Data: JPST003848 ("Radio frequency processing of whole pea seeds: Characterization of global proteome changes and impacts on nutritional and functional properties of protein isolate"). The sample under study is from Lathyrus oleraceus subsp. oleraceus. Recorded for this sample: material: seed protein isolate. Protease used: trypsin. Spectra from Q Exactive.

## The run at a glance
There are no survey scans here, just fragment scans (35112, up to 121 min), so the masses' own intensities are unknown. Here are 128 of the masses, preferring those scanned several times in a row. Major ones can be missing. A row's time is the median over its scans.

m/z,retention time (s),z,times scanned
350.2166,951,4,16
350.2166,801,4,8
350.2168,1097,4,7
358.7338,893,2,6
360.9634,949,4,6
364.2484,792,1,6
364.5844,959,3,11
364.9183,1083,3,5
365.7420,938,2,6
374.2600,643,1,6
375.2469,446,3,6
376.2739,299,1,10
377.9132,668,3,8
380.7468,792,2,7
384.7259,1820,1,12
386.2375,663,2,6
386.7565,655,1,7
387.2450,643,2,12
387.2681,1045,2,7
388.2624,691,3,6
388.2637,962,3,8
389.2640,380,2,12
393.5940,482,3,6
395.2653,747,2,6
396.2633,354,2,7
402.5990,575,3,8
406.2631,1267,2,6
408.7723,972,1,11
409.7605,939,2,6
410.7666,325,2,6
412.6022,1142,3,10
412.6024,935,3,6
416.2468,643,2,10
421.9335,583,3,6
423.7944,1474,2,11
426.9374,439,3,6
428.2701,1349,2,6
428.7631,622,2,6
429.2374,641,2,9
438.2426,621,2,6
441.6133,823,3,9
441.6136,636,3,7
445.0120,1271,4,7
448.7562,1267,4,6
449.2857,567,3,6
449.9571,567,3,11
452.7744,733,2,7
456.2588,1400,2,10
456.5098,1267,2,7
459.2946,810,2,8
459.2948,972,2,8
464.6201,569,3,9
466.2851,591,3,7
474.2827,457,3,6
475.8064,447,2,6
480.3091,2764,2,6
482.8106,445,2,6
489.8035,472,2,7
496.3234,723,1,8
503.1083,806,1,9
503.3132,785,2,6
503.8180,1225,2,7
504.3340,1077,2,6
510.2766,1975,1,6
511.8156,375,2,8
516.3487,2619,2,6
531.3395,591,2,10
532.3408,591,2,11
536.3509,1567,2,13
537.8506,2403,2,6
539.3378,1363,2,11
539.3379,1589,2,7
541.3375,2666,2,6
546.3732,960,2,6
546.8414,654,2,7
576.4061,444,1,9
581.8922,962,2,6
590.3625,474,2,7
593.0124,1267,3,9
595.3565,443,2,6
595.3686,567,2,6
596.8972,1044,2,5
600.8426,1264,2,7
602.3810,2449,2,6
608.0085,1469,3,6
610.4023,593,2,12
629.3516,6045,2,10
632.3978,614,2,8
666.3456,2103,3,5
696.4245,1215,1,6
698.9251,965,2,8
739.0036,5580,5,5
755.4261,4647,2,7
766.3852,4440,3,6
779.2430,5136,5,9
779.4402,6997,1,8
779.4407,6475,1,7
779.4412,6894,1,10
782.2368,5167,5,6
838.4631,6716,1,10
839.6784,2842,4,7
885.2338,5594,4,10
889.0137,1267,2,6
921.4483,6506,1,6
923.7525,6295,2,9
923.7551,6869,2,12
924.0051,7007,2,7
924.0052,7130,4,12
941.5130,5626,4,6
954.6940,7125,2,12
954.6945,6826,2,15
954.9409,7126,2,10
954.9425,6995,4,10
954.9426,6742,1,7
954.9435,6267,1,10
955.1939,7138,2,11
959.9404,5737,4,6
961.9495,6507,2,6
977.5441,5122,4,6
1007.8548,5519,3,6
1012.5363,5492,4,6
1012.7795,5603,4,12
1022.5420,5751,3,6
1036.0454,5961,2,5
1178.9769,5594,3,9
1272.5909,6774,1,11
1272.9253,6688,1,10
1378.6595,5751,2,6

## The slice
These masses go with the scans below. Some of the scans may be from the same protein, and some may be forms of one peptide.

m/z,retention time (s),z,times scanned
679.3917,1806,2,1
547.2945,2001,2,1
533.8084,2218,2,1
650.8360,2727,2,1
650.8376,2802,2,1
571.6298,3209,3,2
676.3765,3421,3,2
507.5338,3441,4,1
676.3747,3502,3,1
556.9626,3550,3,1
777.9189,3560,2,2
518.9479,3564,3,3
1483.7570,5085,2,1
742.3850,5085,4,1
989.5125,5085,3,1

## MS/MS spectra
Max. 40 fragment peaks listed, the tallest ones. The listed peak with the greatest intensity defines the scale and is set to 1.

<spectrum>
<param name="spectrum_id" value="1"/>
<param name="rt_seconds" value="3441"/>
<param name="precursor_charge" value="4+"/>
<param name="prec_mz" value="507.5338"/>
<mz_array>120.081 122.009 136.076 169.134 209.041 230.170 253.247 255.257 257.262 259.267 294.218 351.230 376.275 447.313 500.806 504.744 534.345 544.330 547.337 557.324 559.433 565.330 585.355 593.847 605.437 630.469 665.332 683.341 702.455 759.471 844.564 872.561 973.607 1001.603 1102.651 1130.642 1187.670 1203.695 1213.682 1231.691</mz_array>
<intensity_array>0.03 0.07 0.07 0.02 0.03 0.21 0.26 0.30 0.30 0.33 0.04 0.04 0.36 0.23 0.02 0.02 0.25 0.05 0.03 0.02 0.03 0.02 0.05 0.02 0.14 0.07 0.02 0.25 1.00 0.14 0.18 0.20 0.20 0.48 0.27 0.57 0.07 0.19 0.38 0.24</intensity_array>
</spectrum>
Putative IDs:
- [+229.1629]-K[+229.1629]N[+0.9840]GLEETIC[+45.9877]SAK[+229.1629] (90%)
From: Legumin J (LEGJ, P05692) (or a close relative)
Identified fragments:
y1 376.275
y2 447.313
y3 534.345
y4 683.341
b1 2+ 294.218
b2 702.455
b3 759.471
b4 872.561
b5 1001.603
b6 1130.642
b7 1231.691
y4-H2O 665.332
b7-H2O 1213.682
a1 559.433
a4 844.564
a5 973.607
a6 1102.651
a7 1203.695
tag ion 230.170

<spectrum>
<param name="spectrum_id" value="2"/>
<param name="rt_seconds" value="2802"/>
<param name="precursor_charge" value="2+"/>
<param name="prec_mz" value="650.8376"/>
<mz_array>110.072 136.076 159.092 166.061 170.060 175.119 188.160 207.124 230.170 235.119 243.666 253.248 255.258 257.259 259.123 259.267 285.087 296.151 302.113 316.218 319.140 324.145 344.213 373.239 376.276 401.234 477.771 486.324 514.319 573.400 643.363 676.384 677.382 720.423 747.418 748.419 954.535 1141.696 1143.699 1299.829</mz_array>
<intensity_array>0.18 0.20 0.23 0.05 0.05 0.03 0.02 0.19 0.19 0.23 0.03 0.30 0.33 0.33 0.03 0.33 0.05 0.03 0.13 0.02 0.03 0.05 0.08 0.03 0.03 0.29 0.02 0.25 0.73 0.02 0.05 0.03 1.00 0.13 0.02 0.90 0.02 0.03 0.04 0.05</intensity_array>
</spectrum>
Putative IDs:
- (+229.16)-NGIYAPHWN (98%)
From: Legumin J (LEGJ, P05692) (or a close relative)
Identified fragments:
y2 319.140
b1 344.213
b2 401.234
b3 514.319
b4 677.382
b5 748.419
y2-NH3 302.113
a1 316.218
a2 373.239
a3 486.324
a5 720.423
internal-PH-CO 207.124
internal-PH 235.119
internal-HW-CO 296.151
internal-HW 324.145
H immonium 110.072
Y immonium 136.076
W immonium 159.092
tag ion 230.170

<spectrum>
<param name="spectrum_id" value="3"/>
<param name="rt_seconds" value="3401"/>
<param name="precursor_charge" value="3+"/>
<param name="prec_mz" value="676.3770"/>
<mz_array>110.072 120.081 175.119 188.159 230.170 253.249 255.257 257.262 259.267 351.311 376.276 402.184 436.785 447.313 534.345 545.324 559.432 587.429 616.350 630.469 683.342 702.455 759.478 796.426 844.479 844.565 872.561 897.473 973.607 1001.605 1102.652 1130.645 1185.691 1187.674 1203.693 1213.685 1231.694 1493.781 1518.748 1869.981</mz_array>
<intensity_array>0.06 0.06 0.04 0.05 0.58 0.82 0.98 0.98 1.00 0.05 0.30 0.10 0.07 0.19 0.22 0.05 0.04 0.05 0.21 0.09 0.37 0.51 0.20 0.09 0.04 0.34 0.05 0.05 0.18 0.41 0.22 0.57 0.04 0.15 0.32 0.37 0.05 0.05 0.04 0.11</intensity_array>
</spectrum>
The same neutral mass as scan 1, in a different charge state. Recurring here: that scan's b4, b5, b6, b7, y1, y2, y3 and y4.
Putative IDs:
- [+229.1629]-K[+229.1629]N[+0.9840]GLEETIC[+45.9877]SAK[+229.1629] (90%)
From: Legumin J (LEGJ, P05692) (or a close relative)
Identified fragments:
y1 376.276
y2 447.313
y3 534.345
y4 683.342
y5 796.426
y6 897.473
b1 587.429
b2 702.455
b3 759.478
b4 872.561
b4 2+ 436.785
b5 1001.605
b6 1130.645
b7 1231.694
b7 2+ 616.350
b9 1493.781
b7-H2O 1213.685
a1 559.432
a4 844.565
a5 973.607
a6 1102.652
a7 1203.693
tag ion 230.170

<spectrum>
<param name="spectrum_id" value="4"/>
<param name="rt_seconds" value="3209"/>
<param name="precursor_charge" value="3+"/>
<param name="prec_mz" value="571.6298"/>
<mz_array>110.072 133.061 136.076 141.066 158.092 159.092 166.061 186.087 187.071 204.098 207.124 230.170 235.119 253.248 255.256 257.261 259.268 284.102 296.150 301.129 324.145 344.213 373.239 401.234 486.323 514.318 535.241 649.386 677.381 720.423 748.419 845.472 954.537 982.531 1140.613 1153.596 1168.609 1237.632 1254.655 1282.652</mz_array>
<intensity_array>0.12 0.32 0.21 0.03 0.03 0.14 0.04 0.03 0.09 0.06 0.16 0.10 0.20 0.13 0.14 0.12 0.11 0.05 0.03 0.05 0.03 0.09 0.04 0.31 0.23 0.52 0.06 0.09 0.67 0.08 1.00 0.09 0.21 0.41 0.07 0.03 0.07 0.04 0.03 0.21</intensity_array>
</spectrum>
Against scan 2, the neutral mass is about 412.21 Da heavier. Shared peaks include scan 2's b1, b2, b3, b4 and b5.
Putative IDs:
- (+229.16)-NGIYAPHWNINAN (99%)
From: Legumin J (LEGJ, P05692) (or a close relative)
Identified fragments:
y1 133.061
y2 204.098
b1 344.213
b2 401.234
b3 514.318
b4 677.381
b5 748.419
b6 845.472
b7 982.531
b8 1168.609
b9 1282.652
y2-H2O 186.087
y2-NH3 187.071
a2 373.239
a3 486.323
a4 649.386
a5 720.423
a7 954.537
a8 1140.613
a9 1254.655
internal-PH-CO 207.124
internal-PH 235.119
internal-HW-CO 296.150
internal-WN 301.129
internal-HW 324.145
internal-PHWN 535.241
H immonium 110.072
Y immonium 136.076
W immonium 159.092
tag ion 230.170

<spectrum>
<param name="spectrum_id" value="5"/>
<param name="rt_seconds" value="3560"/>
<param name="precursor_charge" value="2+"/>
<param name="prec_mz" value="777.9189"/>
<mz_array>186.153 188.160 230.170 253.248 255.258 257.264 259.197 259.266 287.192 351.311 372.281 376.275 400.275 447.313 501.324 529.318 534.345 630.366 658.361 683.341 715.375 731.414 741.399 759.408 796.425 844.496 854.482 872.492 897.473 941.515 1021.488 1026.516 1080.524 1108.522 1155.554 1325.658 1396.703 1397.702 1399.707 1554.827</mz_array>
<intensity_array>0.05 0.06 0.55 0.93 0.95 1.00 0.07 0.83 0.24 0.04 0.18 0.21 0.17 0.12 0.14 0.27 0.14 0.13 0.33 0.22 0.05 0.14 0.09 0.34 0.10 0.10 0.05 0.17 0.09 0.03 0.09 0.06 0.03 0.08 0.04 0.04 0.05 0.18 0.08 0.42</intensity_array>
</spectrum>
Compared with scan 1, the neutral mass is about 472.28 Da lighter. Recurring here: scan 1's y1, y2, y3 and y4. Shifted by that mass: that scan's b3 to 287.192 (b1 here), b4 to 400.275 (b2 here), b5 to 529.318 (b3 here), b6 to 658.361 (b4 here), b7 to 759.408 (b5 here).
Putative IDs:
- [+229.1629]-GLEETIC[+45.9877]SAK[+229.1629] (90%)
From: Legumin J (LEGJ, P05692) (or a close relative)
Identified fragments:
y1 376.275
y2 447.313
y3 534.345
y4 683.341
y5 796.425
y6 897.473
y7 1026.516
y8 1155.554
b1 287.192
b2 400.275
b3 529.318
b4 658.361
b5 759.408
b6 872.492
b7 1021.488
b8 1108.522
b5-H2O 741.399
b6-H2O 854.482
a1 259.197
a2 372.281
a3 501.324
a4 630.366
a5 731.414
a6 844.496
a8 1080.524
precursor 1554.827
tag ion 230.170

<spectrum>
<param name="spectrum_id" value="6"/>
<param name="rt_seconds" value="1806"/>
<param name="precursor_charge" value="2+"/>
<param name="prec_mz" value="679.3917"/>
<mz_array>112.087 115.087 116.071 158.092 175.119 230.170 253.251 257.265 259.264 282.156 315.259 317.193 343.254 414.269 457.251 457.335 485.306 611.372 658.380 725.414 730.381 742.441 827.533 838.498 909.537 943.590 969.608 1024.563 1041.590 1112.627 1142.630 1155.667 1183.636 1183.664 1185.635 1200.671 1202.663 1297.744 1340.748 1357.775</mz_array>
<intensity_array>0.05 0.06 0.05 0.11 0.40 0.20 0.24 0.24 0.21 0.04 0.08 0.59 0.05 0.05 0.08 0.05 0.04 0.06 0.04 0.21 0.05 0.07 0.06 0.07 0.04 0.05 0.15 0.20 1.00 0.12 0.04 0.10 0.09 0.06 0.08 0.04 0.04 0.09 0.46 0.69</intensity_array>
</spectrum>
Putative IDs:
- (+229.16)-IRENIADAAR (99%)
From: Legumin J (LEGJ, P05692)
Identified fragments:
y1 175.119
y3 317.193
y7 730.381
b1 343.254
b4 742.441
b7 1041.590
b8 1112.627
b9 1183.664
y1-NH3 158.092
b3-NH3 611.372
b4-NH3 725.414
b5-NH3 838.498
b6-NH3 909.537
b7-NH3 1024.563
a1 315.259
a9 1155.667
precursor 1357.775
R-NH3 immonium 112.087
tag ion 230.170

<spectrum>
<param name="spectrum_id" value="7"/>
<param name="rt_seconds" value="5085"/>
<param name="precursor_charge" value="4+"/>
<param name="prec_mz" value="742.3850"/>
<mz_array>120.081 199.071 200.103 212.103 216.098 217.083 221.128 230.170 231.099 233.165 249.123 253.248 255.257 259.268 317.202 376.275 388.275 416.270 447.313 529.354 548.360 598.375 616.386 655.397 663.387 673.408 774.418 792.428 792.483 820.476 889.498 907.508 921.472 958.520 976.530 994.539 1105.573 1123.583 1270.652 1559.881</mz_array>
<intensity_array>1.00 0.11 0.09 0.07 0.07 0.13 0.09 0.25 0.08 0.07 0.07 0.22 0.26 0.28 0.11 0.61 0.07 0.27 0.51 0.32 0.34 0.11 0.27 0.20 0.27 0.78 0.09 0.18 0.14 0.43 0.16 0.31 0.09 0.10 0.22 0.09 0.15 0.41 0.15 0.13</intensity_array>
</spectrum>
Putative IDs:
- (+229.16)-SVLSGFSSEFLAQTFNTEEDTAK(+229.16) (99%)
From: Legumin J (LEGJ, P05692)
Identified fragments:
y1 376.275
y2 447.313
y3 548.360
y4 663.387
y5 792.428
y6 921.472
b1 317.202
b2 416.270
b3 529.354
b4 616.386
b5 673.408
b6 820.476
b7 907.508
b8 994.539
b9 1123.583
b10 1270.652
y5-H2O 774.418
b4-H2O 598.375
b5-H2O 655.397
b7-H2O 889.498
b8-H2O 976.530
b9-H2O 1105.573
a2 388.275
a6 792.483
internal-SE-H2O 199.071
internal-AQ 200.103
internal-NT 216.098
internal-SE 217.083
internal-TF-CO 221.128
internal-TE 231.099
internal-TF 249.123
F immonium 120.081
tag ion 230.170

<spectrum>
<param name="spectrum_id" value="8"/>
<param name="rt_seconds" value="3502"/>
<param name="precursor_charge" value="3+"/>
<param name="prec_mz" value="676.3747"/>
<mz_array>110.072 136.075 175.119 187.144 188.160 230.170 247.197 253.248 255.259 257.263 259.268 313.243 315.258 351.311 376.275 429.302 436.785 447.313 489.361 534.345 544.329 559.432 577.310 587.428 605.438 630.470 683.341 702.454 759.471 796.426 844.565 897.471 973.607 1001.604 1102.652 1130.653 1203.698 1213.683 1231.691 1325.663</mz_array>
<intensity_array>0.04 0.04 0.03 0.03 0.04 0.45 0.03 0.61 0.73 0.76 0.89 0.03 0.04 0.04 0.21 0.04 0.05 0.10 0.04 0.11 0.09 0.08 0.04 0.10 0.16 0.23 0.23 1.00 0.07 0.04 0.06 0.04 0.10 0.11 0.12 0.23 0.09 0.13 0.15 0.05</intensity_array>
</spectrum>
The same neutral mass as scan 1, in a different charge state. The peaks in common include that scan's b3, b5, b6, b7, y1, y2, y3 and y4.
Putative IDs:
- [+229.1629]-K[+229.1629]N[+0.9840]GLEETIC[+45.9877]SAK[+229.1629] (90%)
From: Legumin J (LEGJ, P05692) (or a close relative)
Identified fragments:
y1 376.275
y2 447.313
y3 534.345
y4 683.341
y5 796.426
y6 897.471
y10 1325.663
b1 587.428
b2 702.454
b3 759.471
b4 2+ 436.785
b5 1001.604
b6 1130.653
b7 1231.691
y2-H2O 429.302
b7-H2O 1213.683
a1 559.432
a5 973.607
a6 1102.652
a7 1203.698
tag ion 230.170

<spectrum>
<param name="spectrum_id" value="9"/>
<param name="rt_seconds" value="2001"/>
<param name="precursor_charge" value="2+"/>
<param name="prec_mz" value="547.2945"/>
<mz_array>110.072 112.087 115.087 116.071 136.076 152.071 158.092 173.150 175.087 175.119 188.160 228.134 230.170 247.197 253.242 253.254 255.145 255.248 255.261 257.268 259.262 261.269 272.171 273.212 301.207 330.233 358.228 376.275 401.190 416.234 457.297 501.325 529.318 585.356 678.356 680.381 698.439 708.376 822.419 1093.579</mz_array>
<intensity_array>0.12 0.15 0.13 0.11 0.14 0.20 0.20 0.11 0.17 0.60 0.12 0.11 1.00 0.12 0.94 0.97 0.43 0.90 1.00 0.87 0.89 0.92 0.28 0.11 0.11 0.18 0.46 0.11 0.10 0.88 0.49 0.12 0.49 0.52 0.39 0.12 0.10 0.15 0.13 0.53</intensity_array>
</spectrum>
Putative IDs: no confident match

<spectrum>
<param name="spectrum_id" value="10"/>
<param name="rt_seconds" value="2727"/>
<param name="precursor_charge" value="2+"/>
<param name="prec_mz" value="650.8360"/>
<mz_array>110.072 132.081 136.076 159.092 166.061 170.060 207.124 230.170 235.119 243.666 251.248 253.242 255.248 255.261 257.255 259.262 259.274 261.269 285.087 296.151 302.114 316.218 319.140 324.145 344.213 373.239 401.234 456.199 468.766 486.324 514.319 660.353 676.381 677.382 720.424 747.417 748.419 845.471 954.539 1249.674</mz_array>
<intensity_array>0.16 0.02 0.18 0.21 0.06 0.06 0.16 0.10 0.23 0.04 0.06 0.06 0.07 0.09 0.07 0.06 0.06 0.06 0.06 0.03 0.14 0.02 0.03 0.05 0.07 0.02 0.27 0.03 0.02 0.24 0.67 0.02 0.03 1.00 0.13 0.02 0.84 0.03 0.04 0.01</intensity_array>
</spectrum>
Same precursor as scan 2. Recurring here: that scan's b1, b2, b3, b4, b5 and y2.
Putative IDs:
- (+229.16)-NGIYAPHWN (99%)
From: Legumin J (LEGJ, P05692) (or a close relative)
Identified fragments:
y2 319.140
y3 456.199
b1 344.213
b2 401.234
b3 514.319
b4 677.382
b5 748.419
b6 845.471
y2-NH3 302.114
b4-NH3 660.353
a1 316.218
a2 373.239
a3 486.324
a5 720.424
internal-PH-CO 207.124
internal-PH 235.119
internal-HW-CO 296.151
internal-HW 324.145
H immonium 110.072
Y immonium 136.076
W immonium 159.092
tag ion 230.170

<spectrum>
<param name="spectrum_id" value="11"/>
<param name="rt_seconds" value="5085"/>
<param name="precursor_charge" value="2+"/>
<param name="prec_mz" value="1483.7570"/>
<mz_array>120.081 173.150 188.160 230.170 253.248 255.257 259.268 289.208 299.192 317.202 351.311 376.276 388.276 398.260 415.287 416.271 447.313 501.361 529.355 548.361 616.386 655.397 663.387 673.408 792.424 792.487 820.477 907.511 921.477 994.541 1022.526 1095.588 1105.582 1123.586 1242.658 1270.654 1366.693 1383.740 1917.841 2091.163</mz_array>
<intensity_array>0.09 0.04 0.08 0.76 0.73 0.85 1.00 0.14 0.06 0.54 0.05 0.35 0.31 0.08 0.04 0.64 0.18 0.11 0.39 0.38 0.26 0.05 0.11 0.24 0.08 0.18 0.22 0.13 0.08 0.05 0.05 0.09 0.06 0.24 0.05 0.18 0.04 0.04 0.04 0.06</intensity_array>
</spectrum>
The same neutral mass as scan 7, at another charge and at about the same time. Recurring here: scan 7's b9, b10, y1, y2, y3, y4, y5 and y6.
Putative IDs:
- (+229.16)-SVLSGFSSEFLAQTFNTEEDTAK(+229.16) (99%)
From: Legumin J (LEGJ, P05692)
Identified fragments:
y1 376.276
y2 447.313
y3 548.361
y4 663.387
y5 792.424
y6 921.477
y7 1022.526
b1 317.202
b2 416.271
b3 529.355
b4 616.386
b5 673.408
b6 820.477
b7 907.511
b8 994.541
b9 1123.586
b10 1270.654
b11 1383.740
b2-H2O 398.260
b5-H2O 655.397
b9-H2O 1105.582
a1 289.208
a2 388.276
a3 501.361
a6 792.487
a9 1095.588
a10 1242.658
F immonium 120.081
tag ion 230.170

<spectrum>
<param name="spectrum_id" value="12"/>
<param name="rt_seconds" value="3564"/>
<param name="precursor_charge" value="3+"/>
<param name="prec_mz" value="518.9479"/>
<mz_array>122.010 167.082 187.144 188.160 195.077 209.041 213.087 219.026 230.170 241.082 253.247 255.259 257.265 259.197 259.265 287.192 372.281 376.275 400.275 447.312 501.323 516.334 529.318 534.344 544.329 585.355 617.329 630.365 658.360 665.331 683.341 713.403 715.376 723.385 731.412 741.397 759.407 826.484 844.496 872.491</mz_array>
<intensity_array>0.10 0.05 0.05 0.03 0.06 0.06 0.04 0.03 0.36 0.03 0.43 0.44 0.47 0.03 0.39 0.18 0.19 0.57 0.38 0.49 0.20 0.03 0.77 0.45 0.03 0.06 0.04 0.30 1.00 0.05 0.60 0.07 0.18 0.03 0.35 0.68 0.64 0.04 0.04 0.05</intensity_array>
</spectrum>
The same neutral mass as scan 5, in a different charge state and at about the same time. The peaks in common include scan 5's b3, b4, b5, b6, y1, y2, y3 and y4.
Putative IDs:
- [+229.1629]-GLEETIC[+45.9877]SAK[+229.1629] (90%)
From: Legumin J (LEGJ, P05692) (or a close relative)
Identified fragments:
y1 376.275
y2 447.312
y3 534.344
y4 683.341
b1 287.192
b2 400.275
b3 529.318
b4 658.360
b5 759.407
b6 872.491
y3-H2O 516.334
y4-H2O 665.331
b5-H2O 741.397
a1 259.197
a2 372.281
a3 501.323
a4 630.365
a5 731.412
a6 844.496
tag ion 230.170

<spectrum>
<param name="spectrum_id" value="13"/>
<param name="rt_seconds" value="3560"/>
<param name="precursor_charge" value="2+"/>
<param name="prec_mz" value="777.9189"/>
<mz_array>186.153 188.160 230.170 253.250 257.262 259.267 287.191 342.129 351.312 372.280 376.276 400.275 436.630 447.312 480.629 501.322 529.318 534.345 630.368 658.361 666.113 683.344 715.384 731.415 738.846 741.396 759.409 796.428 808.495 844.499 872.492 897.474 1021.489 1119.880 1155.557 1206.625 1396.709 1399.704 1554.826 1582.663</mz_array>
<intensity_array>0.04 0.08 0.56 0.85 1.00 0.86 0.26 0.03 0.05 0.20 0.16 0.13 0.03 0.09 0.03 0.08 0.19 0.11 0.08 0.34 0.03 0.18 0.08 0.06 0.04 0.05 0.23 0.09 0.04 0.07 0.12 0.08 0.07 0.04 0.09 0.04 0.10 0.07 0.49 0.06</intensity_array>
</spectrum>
Same precursor as scan 5 and at about the same time. Recurring here: scan 5's b7, y1, y2, y3, y4, y5, y6 and y8.
Putative IDs:
- [+229.1629]-GLEETIC[+45.9877]SAK[+229.1629] (90%)
From: Legumin J (LEGJ, P05692) (or a close relative)
Identified fragments:
y1 376.276
y2 447.312
y3 534.345
y4 683.344
y5 796.428
y6 897.474
y8 1155.557
b1 287.191
b2 400.275
b3 529.318
b4 658.361
b5 759.409
b6 872.492
b7 1021.489
b5-H2O 741.396
a2 372.280
a3 501.322
a4 630.368
a5 731.415
a6 844.499
precursor 1554.826
tag ion 230.170

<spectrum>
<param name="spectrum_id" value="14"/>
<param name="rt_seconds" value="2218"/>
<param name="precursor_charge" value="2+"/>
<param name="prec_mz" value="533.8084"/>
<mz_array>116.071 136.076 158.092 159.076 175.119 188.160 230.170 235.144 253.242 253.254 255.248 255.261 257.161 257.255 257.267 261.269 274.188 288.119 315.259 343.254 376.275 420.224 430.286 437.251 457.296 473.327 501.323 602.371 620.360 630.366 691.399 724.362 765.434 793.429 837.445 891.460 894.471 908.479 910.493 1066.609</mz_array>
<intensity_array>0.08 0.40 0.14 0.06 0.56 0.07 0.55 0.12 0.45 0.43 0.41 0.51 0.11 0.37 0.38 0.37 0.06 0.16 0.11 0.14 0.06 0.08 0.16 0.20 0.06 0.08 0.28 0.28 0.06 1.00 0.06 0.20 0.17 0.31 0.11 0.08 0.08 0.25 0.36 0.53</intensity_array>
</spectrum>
Putative IDs:
- (+229.16)-LSAEYVR (99%)
From: Legumin J (LEGJ, P05692) (or a close relative)
Identified fragments:
y1 175.119
y2 274.188
y3 437.251
y6 724.362
b1 343.254
b2 430.286
b3 501.323
b4 630.366
b5 793.429
y1-NH3 158.092
y2-NH3 257.161
y3-NH3 420.224
a1 315.259
a3 473.327
a4 602.371
a5 765.434
precursor 1066.609
internal-SAE 288.119
Y immonium 136.076
tag ion 230.170

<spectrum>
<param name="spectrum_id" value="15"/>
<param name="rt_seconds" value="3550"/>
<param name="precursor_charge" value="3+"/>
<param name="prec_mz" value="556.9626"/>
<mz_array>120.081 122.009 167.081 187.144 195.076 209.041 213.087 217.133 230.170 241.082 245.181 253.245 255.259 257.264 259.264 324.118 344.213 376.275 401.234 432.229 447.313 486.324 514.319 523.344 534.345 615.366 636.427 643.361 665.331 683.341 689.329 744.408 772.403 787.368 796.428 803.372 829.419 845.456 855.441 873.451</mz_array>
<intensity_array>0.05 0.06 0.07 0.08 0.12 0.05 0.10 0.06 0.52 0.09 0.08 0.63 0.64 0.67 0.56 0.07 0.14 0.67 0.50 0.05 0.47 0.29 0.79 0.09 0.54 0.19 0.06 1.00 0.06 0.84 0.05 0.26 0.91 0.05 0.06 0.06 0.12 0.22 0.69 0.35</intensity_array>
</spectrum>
Against scan 5, this peptide measures about 114.04 Da heavier. The peaks in common include scan 5's y1, y2, y3, y4 and y5. Moved by the same mass: that scan's b1 to 401.234 (b2 here), b2 to 514.319 (b3 here), b3 to 643.361 (b4 here), b4 to 772.403 (b5 here), b5 to 873.451 (b6 here).
Putative IDs:
- [+229.1629]-NGLEETIC[+45.9877]SAK[+229.1629] (90%)
From: Legumin J (LEGJ, P05692) (or a close relative)
Identified fragments:
y1 376.275
y2 447.313
y3 534.345
y4 683.341
y5 796.428
b1 344.213
b2 401.234
b3 514.319
b4 643.361
b5 772.403
b6 873.451
y4-H2O 665.331
b6-H2O 855.441
a3 486.324
a4 615.366
a5 744.408
a6 845.456
tag ion 230.170

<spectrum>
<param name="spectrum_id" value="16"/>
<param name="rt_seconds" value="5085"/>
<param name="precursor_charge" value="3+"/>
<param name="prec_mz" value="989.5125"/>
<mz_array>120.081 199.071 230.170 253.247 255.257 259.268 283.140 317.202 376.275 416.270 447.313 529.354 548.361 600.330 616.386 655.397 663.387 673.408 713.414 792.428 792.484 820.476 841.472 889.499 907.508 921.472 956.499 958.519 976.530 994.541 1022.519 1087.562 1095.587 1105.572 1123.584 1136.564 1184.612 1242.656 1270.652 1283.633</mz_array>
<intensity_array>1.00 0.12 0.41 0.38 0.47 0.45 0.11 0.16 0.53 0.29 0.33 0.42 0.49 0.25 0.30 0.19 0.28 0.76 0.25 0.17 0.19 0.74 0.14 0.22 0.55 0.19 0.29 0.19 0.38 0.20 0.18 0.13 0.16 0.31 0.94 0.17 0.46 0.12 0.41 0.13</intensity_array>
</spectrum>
Same neutral mass as scan 7, at another charge and at about the same time. Shared peaks include that scan's b9, b10, y1, y2, y3, y4, y5 and y6.
Putative IDs:
- (+229.16)-SVLSGFSSEFLAQTFNTEEDTAK(+229.16) (99%)
From: Legumin J (LEGJ, P05692)
Identified fragments:
y1 376.275
y2 447.313
y3 548.361
y4 663.387
y5 792.428
y6 921.472
y7 1022.519
y8 1136.564
y9 1283.633
b1 317.202
b2 416.270
b3 529.354
b4 616.386
b5 673.408
b6 820.476
b7 907.508
b8 994.541
b9 1123.584
b10 1270.652
b5-H2O 655.397
b7-H2O 889.499
b8-H2O 976.530
b9-H2O 1105.572
a6 792.484
a9 1095.587
a10 1242.656
F immonium 120.081
tag ion 230.170

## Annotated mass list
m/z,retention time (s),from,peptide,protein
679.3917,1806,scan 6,(+229.16)-IRENIADAAR,LEGJ
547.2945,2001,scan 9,not assigned,-
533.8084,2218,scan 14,(+229.16)-LSAEYVR,LEGJ (or a close relative)
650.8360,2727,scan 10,(+229.16)-NGIYAPHWN,LEGJ (or a close relative)
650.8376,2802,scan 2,(+229.16)-NGIYAPHWN,LEGJ (or a close relative)
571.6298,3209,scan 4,(+229.16)-NGIYAPHWNINAN,LEGJ (or a close relative)
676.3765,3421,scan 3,[+229.1629]-K[+229.1629]N[+0.9840]GLEETIC[+45.9877]SAK[+229.1629],LEGJ (or a close relative)
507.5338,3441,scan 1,[+229.1629]-K[+229.1629]N[+0.9840]GLEETIC[+45.9877]SAK[+229.1629],LEGJ (or a close relative)
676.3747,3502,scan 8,[+229.1629]-K[+229.1629]N[+0.9840]GLEETIC[+45.9877]SAK[+229.1629],LEGJ (or a close relative)
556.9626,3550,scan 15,[+229.1629]-NGLEETIC[+45.9877]SAK[+229.1629],LEGJ (or a close relative)
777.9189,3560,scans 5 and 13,[+229.1629]-GLEETIC[+45.9877]SAK[+229.1629],LEGJ (or a close relative)
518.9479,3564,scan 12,[+229.1629]-GLEETIC[+45.9877]SAK[+229.1629],LEGJ (or a close relative)
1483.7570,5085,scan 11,(+229.16)-SVLSGFSSEFLAQTFNTEEDTAK(+229.16),LEGJ
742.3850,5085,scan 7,(+229.16)-SVLSGFSSEFLAQTFNTEEDTAK(+229.16),LEGJ
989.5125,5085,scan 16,(+229.16)-SVLSGFSSEFLAQTFNTEEDTAK(+229.16),LEGJ

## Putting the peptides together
- Scans 1, 2, 3, 4, 5, 6, 7, 8, 10, 11, 12, 13, 14, 15 and 16: 8 peptides of Legumin J (LEGJ, P05692). These scans cover residues 235-257, 321-342, 369-375 and 379-391 of its 503 residues. 6 of the peptides could also come from a close relative.